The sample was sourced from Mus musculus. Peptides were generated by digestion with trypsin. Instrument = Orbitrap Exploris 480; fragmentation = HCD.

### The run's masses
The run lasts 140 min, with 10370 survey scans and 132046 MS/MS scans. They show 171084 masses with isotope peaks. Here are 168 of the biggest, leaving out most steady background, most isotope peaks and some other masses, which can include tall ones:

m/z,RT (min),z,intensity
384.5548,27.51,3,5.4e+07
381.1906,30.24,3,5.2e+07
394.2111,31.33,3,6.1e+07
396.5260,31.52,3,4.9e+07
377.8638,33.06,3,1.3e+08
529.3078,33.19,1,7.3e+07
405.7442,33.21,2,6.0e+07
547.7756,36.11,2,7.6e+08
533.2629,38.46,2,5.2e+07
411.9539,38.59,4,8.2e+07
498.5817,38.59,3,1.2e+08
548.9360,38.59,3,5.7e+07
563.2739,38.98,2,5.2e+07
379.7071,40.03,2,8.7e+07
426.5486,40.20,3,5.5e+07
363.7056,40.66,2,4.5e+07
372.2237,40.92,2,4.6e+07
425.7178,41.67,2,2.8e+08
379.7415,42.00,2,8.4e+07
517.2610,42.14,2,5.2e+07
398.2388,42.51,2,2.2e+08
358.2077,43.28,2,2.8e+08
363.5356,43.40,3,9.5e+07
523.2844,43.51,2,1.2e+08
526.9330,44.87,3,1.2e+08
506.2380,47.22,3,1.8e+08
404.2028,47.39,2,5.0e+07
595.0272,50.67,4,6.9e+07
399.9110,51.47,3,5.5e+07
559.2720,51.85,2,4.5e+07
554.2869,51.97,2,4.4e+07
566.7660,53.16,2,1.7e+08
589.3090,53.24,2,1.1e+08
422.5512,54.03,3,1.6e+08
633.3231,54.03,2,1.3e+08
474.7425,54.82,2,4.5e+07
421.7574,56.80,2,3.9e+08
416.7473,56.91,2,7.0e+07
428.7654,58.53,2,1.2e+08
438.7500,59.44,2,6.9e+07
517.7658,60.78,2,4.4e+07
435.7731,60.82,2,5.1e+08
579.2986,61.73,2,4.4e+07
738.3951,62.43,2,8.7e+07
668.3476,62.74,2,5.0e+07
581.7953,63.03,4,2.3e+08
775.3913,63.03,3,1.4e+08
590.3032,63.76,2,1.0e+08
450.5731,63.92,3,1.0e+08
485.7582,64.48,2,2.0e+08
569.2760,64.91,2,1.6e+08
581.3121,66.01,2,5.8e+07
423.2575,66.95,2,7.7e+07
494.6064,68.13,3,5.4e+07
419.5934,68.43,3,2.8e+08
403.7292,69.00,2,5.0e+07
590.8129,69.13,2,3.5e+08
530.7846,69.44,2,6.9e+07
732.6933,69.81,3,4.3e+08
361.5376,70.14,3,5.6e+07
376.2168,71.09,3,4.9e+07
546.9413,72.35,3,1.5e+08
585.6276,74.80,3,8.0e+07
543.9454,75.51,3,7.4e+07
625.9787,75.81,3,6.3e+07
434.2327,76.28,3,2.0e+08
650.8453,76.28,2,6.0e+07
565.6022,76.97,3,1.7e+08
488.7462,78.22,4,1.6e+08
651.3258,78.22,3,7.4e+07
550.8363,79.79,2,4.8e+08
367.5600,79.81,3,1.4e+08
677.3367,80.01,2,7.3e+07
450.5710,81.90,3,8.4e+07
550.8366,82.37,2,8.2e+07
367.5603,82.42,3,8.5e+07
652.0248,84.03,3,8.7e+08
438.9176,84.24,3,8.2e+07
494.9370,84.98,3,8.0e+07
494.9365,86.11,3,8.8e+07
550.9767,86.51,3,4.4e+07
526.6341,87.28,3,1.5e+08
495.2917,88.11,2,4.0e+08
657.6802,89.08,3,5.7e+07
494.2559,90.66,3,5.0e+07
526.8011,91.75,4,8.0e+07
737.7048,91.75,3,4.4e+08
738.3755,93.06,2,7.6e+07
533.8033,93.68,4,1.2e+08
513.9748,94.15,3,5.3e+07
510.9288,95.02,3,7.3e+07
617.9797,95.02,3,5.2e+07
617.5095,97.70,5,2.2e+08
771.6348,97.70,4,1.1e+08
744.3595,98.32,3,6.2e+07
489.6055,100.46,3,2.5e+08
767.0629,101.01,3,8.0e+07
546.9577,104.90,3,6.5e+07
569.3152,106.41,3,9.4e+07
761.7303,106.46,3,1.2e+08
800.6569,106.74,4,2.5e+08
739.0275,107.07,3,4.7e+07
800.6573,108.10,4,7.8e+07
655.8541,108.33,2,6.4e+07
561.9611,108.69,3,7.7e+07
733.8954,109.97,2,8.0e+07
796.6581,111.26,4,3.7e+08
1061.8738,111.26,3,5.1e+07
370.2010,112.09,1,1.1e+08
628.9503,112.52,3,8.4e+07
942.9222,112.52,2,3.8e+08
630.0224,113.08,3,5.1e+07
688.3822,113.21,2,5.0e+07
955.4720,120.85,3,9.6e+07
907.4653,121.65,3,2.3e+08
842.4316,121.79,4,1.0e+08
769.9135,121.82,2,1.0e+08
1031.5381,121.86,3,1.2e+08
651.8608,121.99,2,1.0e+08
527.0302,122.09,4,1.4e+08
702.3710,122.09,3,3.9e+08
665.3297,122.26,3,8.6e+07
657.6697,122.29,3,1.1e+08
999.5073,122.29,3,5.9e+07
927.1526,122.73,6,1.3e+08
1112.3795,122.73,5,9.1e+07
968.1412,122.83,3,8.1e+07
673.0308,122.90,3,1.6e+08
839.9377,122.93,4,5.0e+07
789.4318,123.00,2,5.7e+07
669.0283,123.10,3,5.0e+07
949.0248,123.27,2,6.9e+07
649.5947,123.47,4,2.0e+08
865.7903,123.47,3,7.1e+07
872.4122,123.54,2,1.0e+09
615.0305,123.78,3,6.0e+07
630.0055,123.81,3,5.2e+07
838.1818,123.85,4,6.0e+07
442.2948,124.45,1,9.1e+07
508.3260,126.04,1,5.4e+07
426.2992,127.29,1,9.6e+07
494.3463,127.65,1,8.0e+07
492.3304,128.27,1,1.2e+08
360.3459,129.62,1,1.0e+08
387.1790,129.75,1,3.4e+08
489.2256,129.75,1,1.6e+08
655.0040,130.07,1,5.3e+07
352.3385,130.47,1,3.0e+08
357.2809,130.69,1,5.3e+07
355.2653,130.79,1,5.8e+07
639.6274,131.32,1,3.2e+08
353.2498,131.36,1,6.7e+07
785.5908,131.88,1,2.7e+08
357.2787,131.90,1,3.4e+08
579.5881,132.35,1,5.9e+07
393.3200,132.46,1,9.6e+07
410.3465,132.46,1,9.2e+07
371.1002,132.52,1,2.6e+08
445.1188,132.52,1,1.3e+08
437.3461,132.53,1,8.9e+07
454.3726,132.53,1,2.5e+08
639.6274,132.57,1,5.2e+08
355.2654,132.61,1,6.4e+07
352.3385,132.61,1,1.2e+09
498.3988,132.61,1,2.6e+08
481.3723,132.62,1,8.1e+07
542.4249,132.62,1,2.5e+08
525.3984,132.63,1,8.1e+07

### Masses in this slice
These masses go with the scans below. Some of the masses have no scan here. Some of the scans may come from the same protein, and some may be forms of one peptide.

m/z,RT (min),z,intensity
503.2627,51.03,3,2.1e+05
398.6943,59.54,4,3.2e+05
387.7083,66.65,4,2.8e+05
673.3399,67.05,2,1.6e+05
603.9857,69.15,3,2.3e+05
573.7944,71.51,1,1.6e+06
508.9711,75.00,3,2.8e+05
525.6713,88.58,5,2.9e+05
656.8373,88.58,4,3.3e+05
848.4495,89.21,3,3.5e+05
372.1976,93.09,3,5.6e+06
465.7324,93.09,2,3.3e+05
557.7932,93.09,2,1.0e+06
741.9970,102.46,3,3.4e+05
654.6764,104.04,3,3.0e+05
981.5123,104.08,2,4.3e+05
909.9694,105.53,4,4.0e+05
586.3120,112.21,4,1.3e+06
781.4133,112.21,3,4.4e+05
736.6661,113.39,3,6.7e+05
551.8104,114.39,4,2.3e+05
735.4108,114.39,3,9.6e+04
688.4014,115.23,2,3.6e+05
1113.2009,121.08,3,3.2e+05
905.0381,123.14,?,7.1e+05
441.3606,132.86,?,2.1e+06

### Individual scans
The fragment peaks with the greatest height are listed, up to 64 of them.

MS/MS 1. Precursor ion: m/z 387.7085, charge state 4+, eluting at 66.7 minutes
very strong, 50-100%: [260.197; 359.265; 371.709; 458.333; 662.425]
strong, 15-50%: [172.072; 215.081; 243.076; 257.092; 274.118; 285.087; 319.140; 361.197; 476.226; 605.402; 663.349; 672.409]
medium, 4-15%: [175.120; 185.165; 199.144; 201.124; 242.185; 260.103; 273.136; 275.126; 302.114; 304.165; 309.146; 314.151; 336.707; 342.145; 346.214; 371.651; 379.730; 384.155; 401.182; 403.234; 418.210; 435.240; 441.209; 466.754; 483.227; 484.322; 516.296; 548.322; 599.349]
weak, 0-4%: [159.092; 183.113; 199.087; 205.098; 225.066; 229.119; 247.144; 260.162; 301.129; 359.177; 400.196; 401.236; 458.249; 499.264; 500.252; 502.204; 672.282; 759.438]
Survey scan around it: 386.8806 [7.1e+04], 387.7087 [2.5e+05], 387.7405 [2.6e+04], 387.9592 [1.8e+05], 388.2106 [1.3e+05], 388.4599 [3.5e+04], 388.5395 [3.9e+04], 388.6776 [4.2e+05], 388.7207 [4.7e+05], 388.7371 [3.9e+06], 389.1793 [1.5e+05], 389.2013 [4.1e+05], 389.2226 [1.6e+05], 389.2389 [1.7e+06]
Fragment annotation:
* 175.120 = y1+
* 275.126 = b2+
* 336.707 = y5++
* 401.236 = y6++
* 466.754 = y7++
* 516.296 = y8++
* 672.409 = y5+
Top candidate: HHLEVMEELVRR
Probability: 0.90
From: Beta-glucuronidase (Gusb, P12265)

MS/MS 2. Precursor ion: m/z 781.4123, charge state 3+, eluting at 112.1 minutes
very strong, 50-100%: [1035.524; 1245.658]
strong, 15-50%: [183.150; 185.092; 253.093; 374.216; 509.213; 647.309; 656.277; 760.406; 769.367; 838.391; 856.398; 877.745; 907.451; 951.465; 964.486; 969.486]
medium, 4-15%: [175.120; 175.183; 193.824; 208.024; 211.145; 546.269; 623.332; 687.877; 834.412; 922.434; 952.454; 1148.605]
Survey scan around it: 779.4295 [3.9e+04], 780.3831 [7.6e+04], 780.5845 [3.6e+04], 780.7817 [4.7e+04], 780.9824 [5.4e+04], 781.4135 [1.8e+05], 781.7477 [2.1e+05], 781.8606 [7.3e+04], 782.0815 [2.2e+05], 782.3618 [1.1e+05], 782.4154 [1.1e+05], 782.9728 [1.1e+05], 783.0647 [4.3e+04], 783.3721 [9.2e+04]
Fragment annotation:
* 175.120 = y1+
* 183.150 = internal PI-CO
* 211.145 = internal PI
* 253.093 = b2+
* 374.216 = y3+
* 509.213 = b4+
* 546.269 = y5+
* 623.332 = y12++
* 647.309 = y6+
* 656.277 = b5+
* 760.406 = y7+
* 769.367 = b6+
* 838.391 = b7-H2O+
* 856.398 = b7+
* 907.451 = y8+
* 951.465 = b8-H2O+
* 952.454 = b8-NH3+
* 964.486 = y9+
* 969.486 = b8+
* 1035.524 = y10+
* 1148.605 = y11+
* 1245.658 = y12+
Top candidate: HDQQFLSLKPIAGFITGDQAR
Probability: 0.99
From: Intersectin-1 (Itsn1, Q9Z0R4)

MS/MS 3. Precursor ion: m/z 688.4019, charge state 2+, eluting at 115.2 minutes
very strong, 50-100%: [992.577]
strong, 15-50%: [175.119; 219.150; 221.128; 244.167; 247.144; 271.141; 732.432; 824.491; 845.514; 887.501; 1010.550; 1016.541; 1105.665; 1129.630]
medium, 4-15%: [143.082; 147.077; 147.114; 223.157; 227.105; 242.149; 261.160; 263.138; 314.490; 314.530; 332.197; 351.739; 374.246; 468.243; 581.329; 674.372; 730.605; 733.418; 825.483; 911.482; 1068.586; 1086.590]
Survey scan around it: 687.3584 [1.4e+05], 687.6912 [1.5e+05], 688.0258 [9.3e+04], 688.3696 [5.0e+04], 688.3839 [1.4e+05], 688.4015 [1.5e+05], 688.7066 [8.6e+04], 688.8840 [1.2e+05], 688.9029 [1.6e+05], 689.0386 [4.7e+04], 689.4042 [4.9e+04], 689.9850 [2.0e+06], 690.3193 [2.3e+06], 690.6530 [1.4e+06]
Fragment annotation:
* 143.082 = b2+
* 175.119 = y1+
* 242.149 = internal QI
* 261.160 = internal IF
* 271.141 = b3+
* 374.246 = internal IFI
* 732.432 = y6+
* 845.514 = y7+
* 992.577 = y8+
* 1105.665 = y9+
Top candidate: AAQIFITELTLR
Probability: 0.99
From: Nuclear transcription factor Y subunit gamma (Nfyc, P70353)

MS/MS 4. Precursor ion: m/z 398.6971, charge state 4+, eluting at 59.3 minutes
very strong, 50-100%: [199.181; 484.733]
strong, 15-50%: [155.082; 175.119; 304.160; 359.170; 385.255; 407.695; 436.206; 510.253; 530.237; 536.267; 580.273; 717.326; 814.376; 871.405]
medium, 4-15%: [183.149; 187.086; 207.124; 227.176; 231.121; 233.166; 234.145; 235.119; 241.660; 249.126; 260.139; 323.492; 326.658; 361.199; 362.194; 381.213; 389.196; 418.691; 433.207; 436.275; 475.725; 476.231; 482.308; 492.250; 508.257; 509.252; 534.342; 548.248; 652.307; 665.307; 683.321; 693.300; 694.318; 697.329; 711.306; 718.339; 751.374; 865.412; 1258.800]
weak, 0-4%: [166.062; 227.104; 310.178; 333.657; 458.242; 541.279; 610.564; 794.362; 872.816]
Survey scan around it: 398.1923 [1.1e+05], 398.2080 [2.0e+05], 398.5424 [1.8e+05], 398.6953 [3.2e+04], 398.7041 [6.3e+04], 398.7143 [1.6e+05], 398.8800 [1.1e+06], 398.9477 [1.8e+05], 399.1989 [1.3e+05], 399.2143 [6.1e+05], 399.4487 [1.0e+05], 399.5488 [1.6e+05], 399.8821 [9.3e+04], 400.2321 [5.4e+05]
Fragment annotation: -
Top candidate: none found

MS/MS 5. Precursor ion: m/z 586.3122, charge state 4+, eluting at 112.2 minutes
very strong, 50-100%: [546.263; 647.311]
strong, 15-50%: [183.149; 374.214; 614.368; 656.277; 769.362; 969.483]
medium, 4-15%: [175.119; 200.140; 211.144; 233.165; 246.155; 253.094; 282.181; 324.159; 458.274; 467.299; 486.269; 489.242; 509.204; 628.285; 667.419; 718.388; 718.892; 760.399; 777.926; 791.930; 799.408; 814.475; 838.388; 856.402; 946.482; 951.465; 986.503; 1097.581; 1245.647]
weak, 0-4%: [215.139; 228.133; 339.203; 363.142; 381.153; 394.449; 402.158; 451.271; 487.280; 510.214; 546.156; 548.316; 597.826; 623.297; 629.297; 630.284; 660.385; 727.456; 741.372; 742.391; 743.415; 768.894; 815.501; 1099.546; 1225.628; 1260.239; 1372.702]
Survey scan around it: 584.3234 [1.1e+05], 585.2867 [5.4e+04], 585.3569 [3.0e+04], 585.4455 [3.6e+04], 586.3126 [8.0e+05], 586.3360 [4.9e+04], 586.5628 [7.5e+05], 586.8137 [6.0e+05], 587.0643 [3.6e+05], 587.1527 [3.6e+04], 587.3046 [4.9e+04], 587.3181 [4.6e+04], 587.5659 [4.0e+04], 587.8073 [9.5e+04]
Same neutral mass as scan 2, at another charge and at about the same time. Recurring here: scan 2's b7+, b8+, y1+, y3+, y5+, y6+, y7+ and y12+.
Fragment annotation:
* 175.119 = y1+
* 183.149 = internal PI-CO
* 211.144 = internal PI
* 215.139 = internal IT
* 246.155 = y2+
* 253.094 = b2+
* 282.181 = internal PIA
* 324.159 = y6++
* 339.203 = internal PIAG
* 363.142 = b3-H2O+
* 374.214 = y3+
* 381.153 = b3+
* 486.269 = internal PIAGF
* 489.242 = y4+
* 509.204 = b4+
* 546.263 = y5+
* 597.826 = b10++
* 628.285 = a5+
* 629.297 = y6-H2O+
* 630.284 = y6-NH3+
* 647.311 = y6+
* 656.277 = b5+
* 718.388 = b13++
* 718.892 = b13++ isotope
* 741.372 = a6+
* 742.391 = y7-H2O+
* 760.399 = y7+
* 769.362 = b6+
* 791.930 = b14++
* 838.388 = b7-H2O+
* 856.402 = b7+
* 946.482 = y9-H2O+
* 951.465 = b8-H2O+
* 969.483 = b8+
* 1097.581 = b9+
* 1245.647 = y12+
Top candidate: HDQQFLSLKPIAGFITGDQAR
Probability: 0.99
From: Intersectin-1 (Itsn1, Q9Z0R4)

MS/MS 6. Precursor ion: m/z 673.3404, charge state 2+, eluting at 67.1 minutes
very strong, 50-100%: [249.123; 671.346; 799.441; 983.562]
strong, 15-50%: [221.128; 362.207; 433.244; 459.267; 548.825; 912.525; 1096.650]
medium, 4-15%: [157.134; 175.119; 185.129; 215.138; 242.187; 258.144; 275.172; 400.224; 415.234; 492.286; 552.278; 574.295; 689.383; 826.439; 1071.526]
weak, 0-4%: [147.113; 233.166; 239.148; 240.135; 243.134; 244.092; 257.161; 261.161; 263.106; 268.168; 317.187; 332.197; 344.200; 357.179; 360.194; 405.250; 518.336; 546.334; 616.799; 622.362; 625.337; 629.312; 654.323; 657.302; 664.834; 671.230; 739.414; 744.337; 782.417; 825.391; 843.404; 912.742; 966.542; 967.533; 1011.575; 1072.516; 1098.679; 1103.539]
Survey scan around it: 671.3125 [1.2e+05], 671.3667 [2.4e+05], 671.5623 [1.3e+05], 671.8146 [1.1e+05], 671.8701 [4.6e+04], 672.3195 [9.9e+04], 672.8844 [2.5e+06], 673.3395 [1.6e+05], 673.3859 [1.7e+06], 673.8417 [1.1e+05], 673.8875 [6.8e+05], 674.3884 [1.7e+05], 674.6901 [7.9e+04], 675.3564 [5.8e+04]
Fragment annotation:
* 147.113 = y1+
* 215.138 = a2+
* 243.134 = b2+
* 257.161 = y2-H2O+
* 258.144 = y2-NH3+
* 275.172 = y2+
* 357.179 = b3+
* 552.278 = y9++
* 616.799 = y10++
* 657.302 = b5+
* 664.834 = prec-NH3++
* 689.383 = y6+
* 744.337 = b6+
* 825.391 = b7-H2O+
* 826.439 = y7+
* 843.404 = b7+
* 1071.526 = b9+
* 1103.539 = y9+
Top candidate: LENYHSVLDQK
Probability: 0.90
From: Beta-glucuronidase (Gusb, P12265)

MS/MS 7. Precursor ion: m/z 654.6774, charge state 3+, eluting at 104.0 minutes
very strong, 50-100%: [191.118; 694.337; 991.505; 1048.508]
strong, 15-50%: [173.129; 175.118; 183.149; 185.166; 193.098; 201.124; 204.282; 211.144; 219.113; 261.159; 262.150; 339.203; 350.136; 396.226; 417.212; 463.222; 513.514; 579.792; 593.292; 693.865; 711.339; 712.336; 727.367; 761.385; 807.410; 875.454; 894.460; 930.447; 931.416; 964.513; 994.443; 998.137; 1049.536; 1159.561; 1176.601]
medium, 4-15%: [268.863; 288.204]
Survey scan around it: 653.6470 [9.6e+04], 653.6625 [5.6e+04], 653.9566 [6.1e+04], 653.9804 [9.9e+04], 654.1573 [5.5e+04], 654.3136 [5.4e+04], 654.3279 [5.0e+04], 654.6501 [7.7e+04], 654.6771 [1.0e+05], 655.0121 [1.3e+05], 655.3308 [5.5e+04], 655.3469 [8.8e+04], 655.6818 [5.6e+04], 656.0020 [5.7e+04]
Fragment annotation:
* 173.129 = internal SL-CO
* 175.118 = y1+
* 183.149 = internal IP-CO
* 201.124 = internal SL
* 211.144 = internal IP
* 262.150 = y2+
* 339.203 = internal PLQ
* 350.136 = b3+
* 396.226 = internal PLQG
* 463.222 = b4+
* 579.792 = y11-H2O++
* 593.292 = y5+
* 693.865 = y13++
* 694.337 = y6+
* 807.410 = y7+
* 894.460 = y8+
* 991.505 = y9+
* 1048.508 = y10+
* 1159.561 = y11-NH3+
* 1176.601 = y11+
Top candidate: EGYIIPLQGPSLTTTESR
Probability: 0.99
From: Lysosomal alpha-glucosidase (Gaa, P70699)

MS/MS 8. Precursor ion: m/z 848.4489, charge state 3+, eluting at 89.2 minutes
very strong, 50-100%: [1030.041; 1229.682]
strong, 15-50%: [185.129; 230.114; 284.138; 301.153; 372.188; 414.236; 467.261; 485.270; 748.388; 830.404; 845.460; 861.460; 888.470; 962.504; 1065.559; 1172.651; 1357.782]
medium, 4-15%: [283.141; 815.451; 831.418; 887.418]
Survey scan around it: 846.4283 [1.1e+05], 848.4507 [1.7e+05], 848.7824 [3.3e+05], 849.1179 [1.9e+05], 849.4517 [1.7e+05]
Fragment annotation:
* 185.129 = b2+
* 230.114 = internal TQ
* 283.141 = internal ATQ-H2O
* 284.138 = internal PW
* 301.153 = internal ATQ
* 372.188 = internal ATQA
* 414.236 = b4+
* 467.261 = b5-H2O+
* 485.270 = b5+
* 748.388 = y7+
* 861.460 = y8+
* 888.470 = y17++
* 962.504 = y9+
* 1030.041 = y19++
* 1065.559 = y20++
* 1172.651 = y11+
* 1229.682 = y12+
* 1357.782 = y13+
Top candidate: LATQAPWSTTEKGPLTISAQESVK
Probability: 0.90
From: Intersectin-1 (Itsn1, Q9Z0R4)

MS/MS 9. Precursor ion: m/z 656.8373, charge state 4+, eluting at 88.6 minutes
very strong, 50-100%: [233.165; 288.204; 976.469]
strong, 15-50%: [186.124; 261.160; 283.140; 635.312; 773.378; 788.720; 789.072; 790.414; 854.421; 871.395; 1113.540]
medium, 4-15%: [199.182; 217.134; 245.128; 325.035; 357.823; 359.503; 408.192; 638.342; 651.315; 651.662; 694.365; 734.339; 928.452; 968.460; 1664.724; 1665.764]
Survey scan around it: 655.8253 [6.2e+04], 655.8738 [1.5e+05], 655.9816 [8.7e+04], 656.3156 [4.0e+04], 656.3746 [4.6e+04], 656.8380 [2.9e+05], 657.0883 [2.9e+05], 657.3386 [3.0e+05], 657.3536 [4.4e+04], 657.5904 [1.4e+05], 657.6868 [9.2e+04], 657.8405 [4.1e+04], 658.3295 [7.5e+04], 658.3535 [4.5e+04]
Fragment annotation:
* 186.124 = internal GK
* 217.134 = internal PF-CO
* 233.165 = a2+
* 245.128 = internal PF
* 261.160 = b2+
* 288.204 = y2+
* 408.192 = internal PFY
* 635.312 = y11++
* 651.315 = y16+++
* 734.339 = y6+
* 788.720 = y20+++
* 854.421 = y14++
* 871.395 = y7+
* 976.469 = y16++
* 1113.540 = y9+
Top candidate: FLINGKPFYFQGVNKHEDSDIR
Probability: 0.90
From: Beta-glucuronidase (Gusb, P12265)

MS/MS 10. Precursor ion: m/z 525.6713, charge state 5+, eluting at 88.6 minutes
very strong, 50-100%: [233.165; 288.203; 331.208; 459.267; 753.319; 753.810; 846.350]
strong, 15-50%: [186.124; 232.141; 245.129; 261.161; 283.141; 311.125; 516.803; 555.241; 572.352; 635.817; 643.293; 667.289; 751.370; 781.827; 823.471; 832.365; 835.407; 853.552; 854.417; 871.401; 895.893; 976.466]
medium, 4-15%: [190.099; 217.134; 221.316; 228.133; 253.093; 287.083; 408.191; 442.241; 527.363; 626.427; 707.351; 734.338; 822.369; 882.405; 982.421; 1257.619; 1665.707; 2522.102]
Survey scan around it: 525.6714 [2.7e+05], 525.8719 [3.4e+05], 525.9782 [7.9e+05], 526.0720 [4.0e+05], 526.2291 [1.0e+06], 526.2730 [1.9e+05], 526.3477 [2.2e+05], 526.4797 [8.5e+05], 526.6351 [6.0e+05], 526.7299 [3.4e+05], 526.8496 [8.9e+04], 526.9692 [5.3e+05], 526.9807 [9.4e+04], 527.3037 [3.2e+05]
The same neutral mass as scan 9, at another charge and at about the same time. The peaks in common include scan 9's b2+, y2+, y6+, y7+, y14++ and y16++.
Fragment annotation:
* 233.165 = a2+
* 261.161 = b2+
* 288.203 = y2+
* 408.191 = internal PFY
* 459.267 = b8++
* 734.338 = y6+
* 854.417 = y14++
* 871.401 = y7+
* 976.466 = y16++
Top candidate: FLINGKPFYFQGVNKHEDSDIR
Probability: 0.90
From: Beta-glucuronidase (Gusb, P12265)

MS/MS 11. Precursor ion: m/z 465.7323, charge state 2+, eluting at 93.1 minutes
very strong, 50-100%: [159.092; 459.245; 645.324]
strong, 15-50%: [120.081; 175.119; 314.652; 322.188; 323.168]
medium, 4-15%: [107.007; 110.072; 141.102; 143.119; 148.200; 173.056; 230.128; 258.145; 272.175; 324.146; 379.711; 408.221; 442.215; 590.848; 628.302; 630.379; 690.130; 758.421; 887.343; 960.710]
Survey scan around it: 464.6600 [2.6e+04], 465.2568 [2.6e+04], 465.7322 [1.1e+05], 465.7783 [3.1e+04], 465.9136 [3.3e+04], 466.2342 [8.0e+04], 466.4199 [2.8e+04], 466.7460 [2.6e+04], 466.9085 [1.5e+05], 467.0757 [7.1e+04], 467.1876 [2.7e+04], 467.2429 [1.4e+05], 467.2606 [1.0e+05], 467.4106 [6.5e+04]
Fragment annotation:
* 110.072 = imm. H
* 120.081 = imm. F
* 159.092 = imm. W
* 173.056 = b2+
* 175.119 = y1+
* 258.145 = a3+
* 314.652 = y4-NH3++
* 322.188 = y2+
* 323.168 = y4++
* 324.146 = internal WH
* 379.711 = y5++
* 408.221 = y6++
* 442.215 = y3-NH3+
* 459.245 = y3+
* 628.302 = y4-NH3+
* 645.324 = y4+
* 758.421 = y5+
Top candidate: DGLWHFR
Probability: 0.99
From: Beta-glucuronidase (Gusb, P12265)

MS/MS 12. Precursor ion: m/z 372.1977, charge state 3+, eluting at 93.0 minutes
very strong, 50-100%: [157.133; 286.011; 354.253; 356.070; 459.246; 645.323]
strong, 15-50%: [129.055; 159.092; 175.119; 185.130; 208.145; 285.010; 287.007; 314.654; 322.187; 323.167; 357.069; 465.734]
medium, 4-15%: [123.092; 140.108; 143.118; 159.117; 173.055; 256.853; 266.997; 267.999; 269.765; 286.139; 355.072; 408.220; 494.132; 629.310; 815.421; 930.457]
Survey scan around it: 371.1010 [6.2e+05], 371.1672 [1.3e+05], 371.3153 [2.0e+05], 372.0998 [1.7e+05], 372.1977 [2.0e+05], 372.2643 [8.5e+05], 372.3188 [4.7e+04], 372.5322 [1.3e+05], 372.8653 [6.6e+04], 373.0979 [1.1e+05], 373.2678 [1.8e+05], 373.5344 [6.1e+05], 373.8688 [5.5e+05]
Compared with scan 11, this peptide measures about 184.12 Da heavier. The two peak together, so the shorter may have broken off the longer in the ion source. The peaks in common include that scan's y1+, y2+, y3+, y4+, y4++ and y6++.
Fragment annotation:
* 157.133 = a2+
* 159.092 = imm. W
* 173.055 = internal DG
* 175.119 = y1+
* 185.130 = b2+
* 286.139 = internal LDG
* 314.654 = y4-NH3++
* 322.187 = y2+
* 323.167 = y4++
* 408.220 = y6++
* 459.246 = y3+
* 465.734 = y7++
* 645.323 = y4+
* 930.457 = y7+
Top candidate: ALDGLWHFR
Probability: 0.99
From: Beta-glucuronidase (Gusb, P12265)

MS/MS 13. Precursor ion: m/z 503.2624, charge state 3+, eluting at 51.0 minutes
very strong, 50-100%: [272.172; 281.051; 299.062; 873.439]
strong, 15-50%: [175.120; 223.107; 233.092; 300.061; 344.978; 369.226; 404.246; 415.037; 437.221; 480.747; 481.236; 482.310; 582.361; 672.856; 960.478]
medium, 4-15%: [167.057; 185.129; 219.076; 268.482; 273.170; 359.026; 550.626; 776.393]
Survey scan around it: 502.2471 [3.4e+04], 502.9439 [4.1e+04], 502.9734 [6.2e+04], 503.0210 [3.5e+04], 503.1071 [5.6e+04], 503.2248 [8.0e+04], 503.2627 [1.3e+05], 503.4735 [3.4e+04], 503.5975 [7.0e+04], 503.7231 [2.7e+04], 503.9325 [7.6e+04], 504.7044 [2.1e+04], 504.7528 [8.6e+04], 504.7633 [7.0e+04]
Fragment annotation:
* 175.120 = y1+
* 223.107 = a2+
* 233.092 = b2-H2O+
* 437.221 = y7++
* 480.747 = y8++
* 672.856 = y12++
* 776.393 = y6+
* 873.439 = y7+
* 960.478 = y8+
Top candidate: YSALLSPSEQEKR
Probability: 0.90
From: Arf-GAP with coiled-coil, ANK repeat and PH domain-containing protein 2 (Acap2, Q6ZQK5)

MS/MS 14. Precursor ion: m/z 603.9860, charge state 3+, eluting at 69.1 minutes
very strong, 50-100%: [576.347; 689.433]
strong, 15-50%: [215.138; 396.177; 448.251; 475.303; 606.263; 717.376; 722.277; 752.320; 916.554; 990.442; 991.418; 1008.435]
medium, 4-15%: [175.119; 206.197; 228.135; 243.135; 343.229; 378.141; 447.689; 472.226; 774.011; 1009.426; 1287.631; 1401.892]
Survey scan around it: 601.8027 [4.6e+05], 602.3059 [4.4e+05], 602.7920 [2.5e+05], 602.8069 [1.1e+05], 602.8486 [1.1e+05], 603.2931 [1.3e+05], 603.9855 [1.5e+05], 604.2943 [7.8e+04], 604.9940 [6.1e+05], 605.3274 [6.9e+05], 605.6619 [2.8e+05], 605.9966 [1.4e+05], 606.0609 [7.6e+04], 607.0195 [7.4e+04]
Fragment annotation:
* 215.138 = internal LT
* 228.135 = internal NI
* 378.141 = b3-NH3+
* 475.303 = y4+
* 576.347 = y5+
* 606.263 = b5-NH3+
* 689.433 = y6+
* 752.320 = b6+
* 916.554 = y8+
* 990.442 = b9-H2O+
* 991.418 = b9-NH3+
* 1008.435 = b9+
Top candidate: QHEVEEAANILTATRK
Probability: 0.90
From: Arf-GAP with coiled-coil, ANK repeat and PH domain-containing protein 2 (Acap2, Q6ZQK5)

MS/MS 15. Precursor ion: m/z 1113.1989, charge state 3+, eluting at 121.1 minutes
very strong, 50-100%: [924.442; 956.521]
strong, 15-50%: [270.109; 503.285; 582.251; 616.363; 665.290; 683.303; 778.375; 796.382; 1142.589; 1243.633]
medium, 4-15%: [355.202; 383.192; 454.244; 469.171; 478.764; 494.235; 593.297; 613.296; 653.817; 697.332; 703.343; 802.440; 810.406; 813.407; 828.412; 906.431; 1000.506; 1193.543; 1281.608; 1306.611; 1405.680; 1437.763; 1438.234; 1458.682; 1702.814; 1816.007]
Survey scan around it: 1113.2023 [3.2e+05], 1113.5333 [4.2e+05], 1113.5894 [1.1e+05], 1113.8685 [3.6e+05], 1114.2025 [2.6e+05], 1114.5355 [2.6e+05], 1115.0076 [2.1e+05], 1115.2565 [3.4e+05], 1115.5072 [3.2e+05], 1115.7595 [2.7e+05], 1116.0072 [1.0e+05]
Fragment annotation:
* 270.109 = internal PGD
* 383.192 = internal PGDI
* 454.244 = internal PGWL
* 469.171 = b4+
* 478.764 = y9++
* 503.285 = y5+
* 582.251 = b5+
* 616.363 = y6+
* 653.817 = b12++
* 665.290 = b6-H2O+
* 683.303 = b6+
* 703.343 = b13++
* 778.375 = b7-H2O+
* 796.382 = b7+
* 802.440 = y7+
* 906.431 = b8-H2O+
* 924.442 = b8+
* 956.521 = y9+
* 1142.589 = y11+
* 1193.543 = b11+
* 1243.633 = y12+
* 1306.611 = b12+
* 1405.680 = b13+
* 1702.814 = y16+
Top candidate: SHDEITIQPGDIVMVDESQTGEPGWLGGELK
Probability: 0.99
From: Intersectin-1 (Itsn1, Q9Z0R4)

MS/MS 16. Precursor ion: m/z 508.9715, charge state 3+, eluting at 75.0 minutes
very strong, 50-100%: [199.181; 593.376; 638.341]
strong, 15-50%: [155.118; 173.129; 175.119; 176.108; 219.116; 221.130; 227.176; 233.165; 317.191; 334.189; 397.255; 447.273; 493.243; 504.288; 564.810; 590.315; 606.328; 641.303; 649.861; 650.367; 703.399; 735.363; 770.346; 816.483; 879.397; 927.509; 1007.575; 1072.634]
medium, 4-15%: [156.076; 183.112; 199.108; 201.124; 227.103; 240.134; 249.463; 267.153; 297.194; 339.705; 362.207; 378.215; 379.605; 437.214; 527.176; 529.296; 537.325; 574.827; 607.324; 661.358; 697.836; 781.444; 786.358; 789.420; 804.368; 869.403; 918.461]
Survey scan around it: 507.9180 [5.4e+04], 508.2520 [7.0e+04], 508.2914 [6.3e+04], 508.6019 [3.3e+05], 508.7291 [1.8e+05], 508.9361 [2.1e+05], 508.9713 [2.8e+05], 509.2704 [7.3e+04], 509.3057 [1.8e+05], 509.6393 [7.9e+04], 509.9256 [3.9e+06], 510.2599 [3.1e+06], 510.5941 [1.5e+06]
Fragment annotation:
* 199.181 = a2+
* 227.176 = b2+
* 590.315 = y5+
* 703.399 = y6+
* 816.483 = y7+
* 927.509 = y8-NH3+
* 1072.634 = y9+
Top candidate: LIPEKQILSDQLK
Probability: 0.90
From: Intersectin-1 (Itsn1, Q9Z0R4)

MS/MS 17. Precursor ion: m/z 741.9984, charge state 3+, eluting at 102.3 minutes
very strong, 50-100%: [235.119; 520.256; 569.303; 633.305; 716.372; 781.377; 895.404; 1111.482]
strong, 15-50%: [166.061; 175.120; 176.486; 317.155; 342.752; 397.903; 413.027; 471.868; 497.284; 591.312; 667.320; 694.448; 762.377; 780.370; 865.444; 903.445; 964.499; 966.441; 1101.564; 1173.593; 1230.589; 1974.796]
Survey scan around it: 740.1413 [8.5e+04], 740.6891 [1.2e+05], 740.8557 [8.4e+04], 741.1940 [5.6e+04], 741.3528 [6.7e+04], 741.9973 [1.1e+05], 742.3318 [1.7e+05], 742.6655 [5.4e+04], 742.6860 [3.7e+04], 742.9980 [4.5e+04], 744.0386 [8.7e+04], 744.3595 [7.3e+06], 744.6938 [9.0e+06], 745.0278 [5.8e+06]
Fragment annotation:
* 175.120 = y1+
* 317.155 = y5++
* 520.256 = b4+
* 569.303 = y5-CH4SO+
* 633.305 = y5+
* 667.320 = b5+
* 716.372 = y6-CH4SO+
* 762.377 = y6-H2O+
* 780.370 = y6+
* 781.377 = b6+
* 895.404 = y7+
* 966.441 = y8+
* 1111.482 = b9+
Top candidate: RDFTFNQDSFADFPDM(+15.99)VR
Probability: 0.99
From: Lysosomal alpha-glucosidase (Gaa, P70699)

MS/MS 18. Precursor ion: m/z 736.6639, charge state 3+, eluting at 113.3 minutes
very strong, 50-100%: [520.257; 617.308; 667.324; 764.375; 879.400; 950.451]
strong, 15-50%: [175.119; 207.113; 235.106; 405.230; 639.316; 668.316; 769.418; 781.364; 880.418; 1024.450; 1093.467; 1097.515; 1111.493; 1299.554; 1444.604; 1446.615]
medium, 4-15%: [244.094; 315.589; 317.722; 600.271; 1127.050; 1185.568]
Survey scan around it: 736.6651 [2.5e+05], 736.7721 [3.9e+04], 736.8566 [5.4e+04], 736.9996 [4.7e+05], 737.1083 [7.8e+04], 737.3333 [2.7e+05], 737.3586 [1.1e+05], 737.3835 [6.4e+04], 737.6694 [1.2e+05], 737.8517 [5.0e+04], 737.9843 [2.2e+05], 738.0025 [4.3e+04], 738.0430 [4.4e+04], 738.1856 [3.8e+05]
Compared with scan 17, this peptide measures about 16.00 Da lighter. Recurring here: scan 17's b4+, b5+, b6+, b9+ and y1+. Shifted by that mass: scan 17's y5+ to 617.308, y6+ to 764.375, y7+ to 879.400, y8+ to 950.451.
Fragment annotation:
* 175.119 = y1+
* 207.113 = internal SF-CO
* 235.106 = internal SF
* 244.094 = internal QD
* 405.230 = y3+
* 520.257 = b4+
* 600.271 = y5-NH3+
* 617.308 = y5+
* 667.324 = b5+
* 764.375 = y6+
* 781.364 = b6+
* 879.400 = y7+
* 950.451 = y8+
* 1024.450 = b8+
* 1093.467 = b9-H2O+
* 1097.515 = y9+
* 1111.493 = b9+
* 1299.554 = y11+
* 1444.604 = b12+
Top candidate: RDFTFNQDSFADFPDMVR
Probability: 0.99
From: Lysosomal alpha-glucosidase (Gaa, P70699)

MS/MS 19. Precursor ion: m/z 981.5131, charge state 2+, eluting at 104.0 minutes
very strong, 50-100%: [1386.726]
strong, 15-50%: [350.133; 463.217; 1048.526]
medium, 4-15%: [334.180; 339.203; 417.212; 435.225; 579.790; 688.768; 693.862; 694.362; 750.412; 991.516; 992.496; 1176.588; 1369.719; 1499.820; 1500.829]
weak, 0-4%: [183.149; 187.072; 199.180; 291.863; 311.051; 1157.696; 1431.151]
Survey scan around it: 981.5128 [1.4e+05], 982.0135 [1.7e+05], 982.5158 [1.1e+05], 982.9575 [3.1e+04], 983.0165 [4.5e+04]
Same neutral mass as scan 7, in a different charge state and at about the same time. Shared peaks include that scan's b3+, b4+, y9+, y10+, y11+ and y13++.
Fragment annotation:
* 187.072 = b2+
* 339.203 = internal PLQ
* 350.133 = b3+
* 435.225 = a4+
* 463.217 = b4+
* 579.790 = y11-H2O++
* 693.862 = y13++
* 694.362 = y13++ isotope
* 750.412 = y14++
* 991.516 = y9+
* 1048.526 = y10+
* 1176.588 = y11+
* 1369.719 = b13+
* 1386.726 = y13+
* 1499.820 = y14+
* 1500.829 = y14+ isotope
Top candidate: EGYIIPLQGPSLTTTESR
Probability: 0.90
From: Lysosomal alpha-glucosidase (Gaa, P70699)

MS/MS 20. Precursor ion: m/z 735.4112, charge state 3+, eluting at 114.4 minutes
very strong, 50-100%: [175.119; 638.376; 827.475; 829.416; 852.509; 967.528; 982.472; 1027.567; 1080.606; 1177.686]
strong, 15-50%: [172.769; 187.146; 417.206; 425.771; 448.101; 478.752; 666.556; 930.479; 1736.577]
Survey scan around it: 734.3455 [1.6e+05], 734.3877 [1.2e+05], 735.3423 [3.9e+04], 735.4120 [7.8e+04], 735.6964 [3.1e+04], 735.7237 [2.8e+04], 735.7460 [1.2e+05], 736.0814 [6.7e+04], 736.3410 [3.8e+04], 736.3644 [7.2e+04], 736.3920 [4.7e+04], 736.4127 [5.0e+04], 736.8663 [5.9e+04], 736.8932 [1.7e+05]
Fragment annotation:
* 175.119 = y1+
* 638.376 = y5+
* 827.475 = b7+
* 852.509 = y7+
* 967.528 = y8+
* 1027.567 = b9+
* 1080.606 = y9+
* 1177.686 = y10+
Top candidate: KGQWLTLEAPLDTINVHLR
Probability: 0.90
From: Lysosomal alpha-glucosidase (Gaa, P70699)

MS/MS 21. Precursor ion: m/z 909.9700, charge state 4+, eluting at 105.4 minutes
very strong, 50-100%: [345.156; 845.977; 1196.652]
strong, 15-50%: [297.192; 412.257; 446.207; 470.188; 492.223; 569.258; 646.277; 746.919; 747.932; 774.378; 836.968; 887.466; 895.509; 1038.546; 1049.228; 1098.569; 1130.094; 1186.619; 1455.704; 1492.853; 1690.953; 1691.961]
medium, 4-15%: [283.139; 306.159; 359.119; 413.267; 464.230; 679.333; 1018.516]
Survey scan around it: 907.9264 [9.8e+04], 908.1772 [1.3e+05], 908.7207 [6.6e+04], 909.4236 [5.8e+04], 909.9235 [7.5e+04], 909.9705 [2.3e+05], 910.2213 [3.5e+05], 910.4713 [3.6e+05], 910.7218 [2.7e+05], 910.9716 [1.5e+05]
Fragment annotation:
* 283.139 = internal PAN
* 297.192 = y3-H2O+
* 345.156 = b3+
* 412.257 = y4+
* 446.207 = internal PANY
* 464.230 = a4+
* 470.188 = internal PENE
* 492.223 = b4+
* 569.258 = internal PENEV
* 746.919 = y15++
* 836.968 = y17-H2O++
* 845.977 = y17++
* 895.509 = y18++
* 1049.228 = y30+++
* 1130.094 = y22++
* 1186.619 = y23++
* 1196.652 = y12+
* 1492.853 = y15+
* 1690.953 = y17+
* 1691.961 = y17+ isotope
Top candidate: TGWFPANYAEKIPENEVPTPAKPVTDLTSAPAPK
Probability: 0.90
From: Intersectin-1 (Itsn1, Q9Z0R4)

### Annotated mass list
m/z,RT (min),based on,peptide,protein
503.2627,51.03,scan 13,YSALLSPSEQEKR,Acap2
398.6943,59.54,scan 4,unknown,-
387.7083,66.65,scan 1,HHLEVMEELVRR,Gusb
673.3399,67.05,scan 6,LENYHSVLDQK,Gusb
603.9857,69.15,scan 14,QHEVEEAANILTATRK,Acap2
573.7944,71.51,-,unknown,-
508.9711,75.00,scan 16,LIPEKQILSDQLK,Itsn1
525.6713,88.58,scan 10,FLINGKPFYFQGVNKHEDSDIR,Gusb
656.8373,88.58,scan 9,FLINGKPFYFQGVNKHEDSDIR,Gusb
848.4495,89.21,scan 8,LATQAPWSTTEKGPLTISAQESVK,Itsn1
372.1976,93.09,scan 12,ALDGLWHFR,Gusb
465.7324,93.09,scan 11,DGLWHFR,Gusb
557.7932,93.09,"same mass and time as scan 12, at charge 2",ALDGLWHFR,Gusb
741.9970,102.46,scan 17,RDFTFNQDSFADFPDM(+15.99)VR,Gaa
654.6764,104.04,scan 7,EGYIIPLQGPSLTTTESR,Gaa
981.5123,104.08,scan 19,EGYIIPLQGPSLTTTESR,Gaa
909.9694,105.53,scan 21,TGWFPANYAEKIPENEVPTPAKPVTDLTSAPAPK,Itsn1
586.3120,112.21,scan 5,HDQQFLSLKPIAGFITGDQAR,Itsn1
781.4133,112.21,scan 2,HDQQFLSLKPIAGFITGDQAR,Itsn1
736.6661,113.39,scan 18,RDFTFNQDSFADFPDMVR,Gaa
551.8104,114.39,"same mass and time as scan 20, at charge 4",KGQWLTLEAPLDTINVHLR,Gaa
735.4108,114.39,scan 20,KGQWLTLEAPLDTINVHLR,Gaa
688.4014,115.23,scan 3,AAQIFITELTLR,Nfyc
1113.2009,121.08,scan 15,SHDEITIQPGDIVMVDESQTGEPGWLGGELK,Itsn1
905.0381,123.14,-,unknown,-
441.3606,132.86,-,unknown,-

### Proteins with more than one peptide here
- Scans 1, 6, 9, 10, 11 and 12: 5 peptides of Beta-glucuronidase (Gusb, P12265). These scans cover residues 40-48, 332-353, 421-432 and 562-572 of its 648 residues.
- Scans 2, 5, 8, 15, 16 and 21: 5 peptides of Intersectin-1 (Itsn1, Q9Z0R4). These scans cover residues 25-45, 540-552, 716-739, 753-783 and 786-819 of its 1714 residues.
- Scans 7, 17, 18, 19 and 20: 3 peptides of Lysosomal alpha-glucosidase (Gaa, P70699). These scans cover residues 412-429 and 802-838 of its 953 residues.
- Scans 13 and 14: 2 peptides of Arf-GAP with coiled-coil, ANK repeat and PH domain-containing protein 2 (Acap2, Q6ZQK5). These scans cover residues 149-164 and 516-528 of its 770 residues.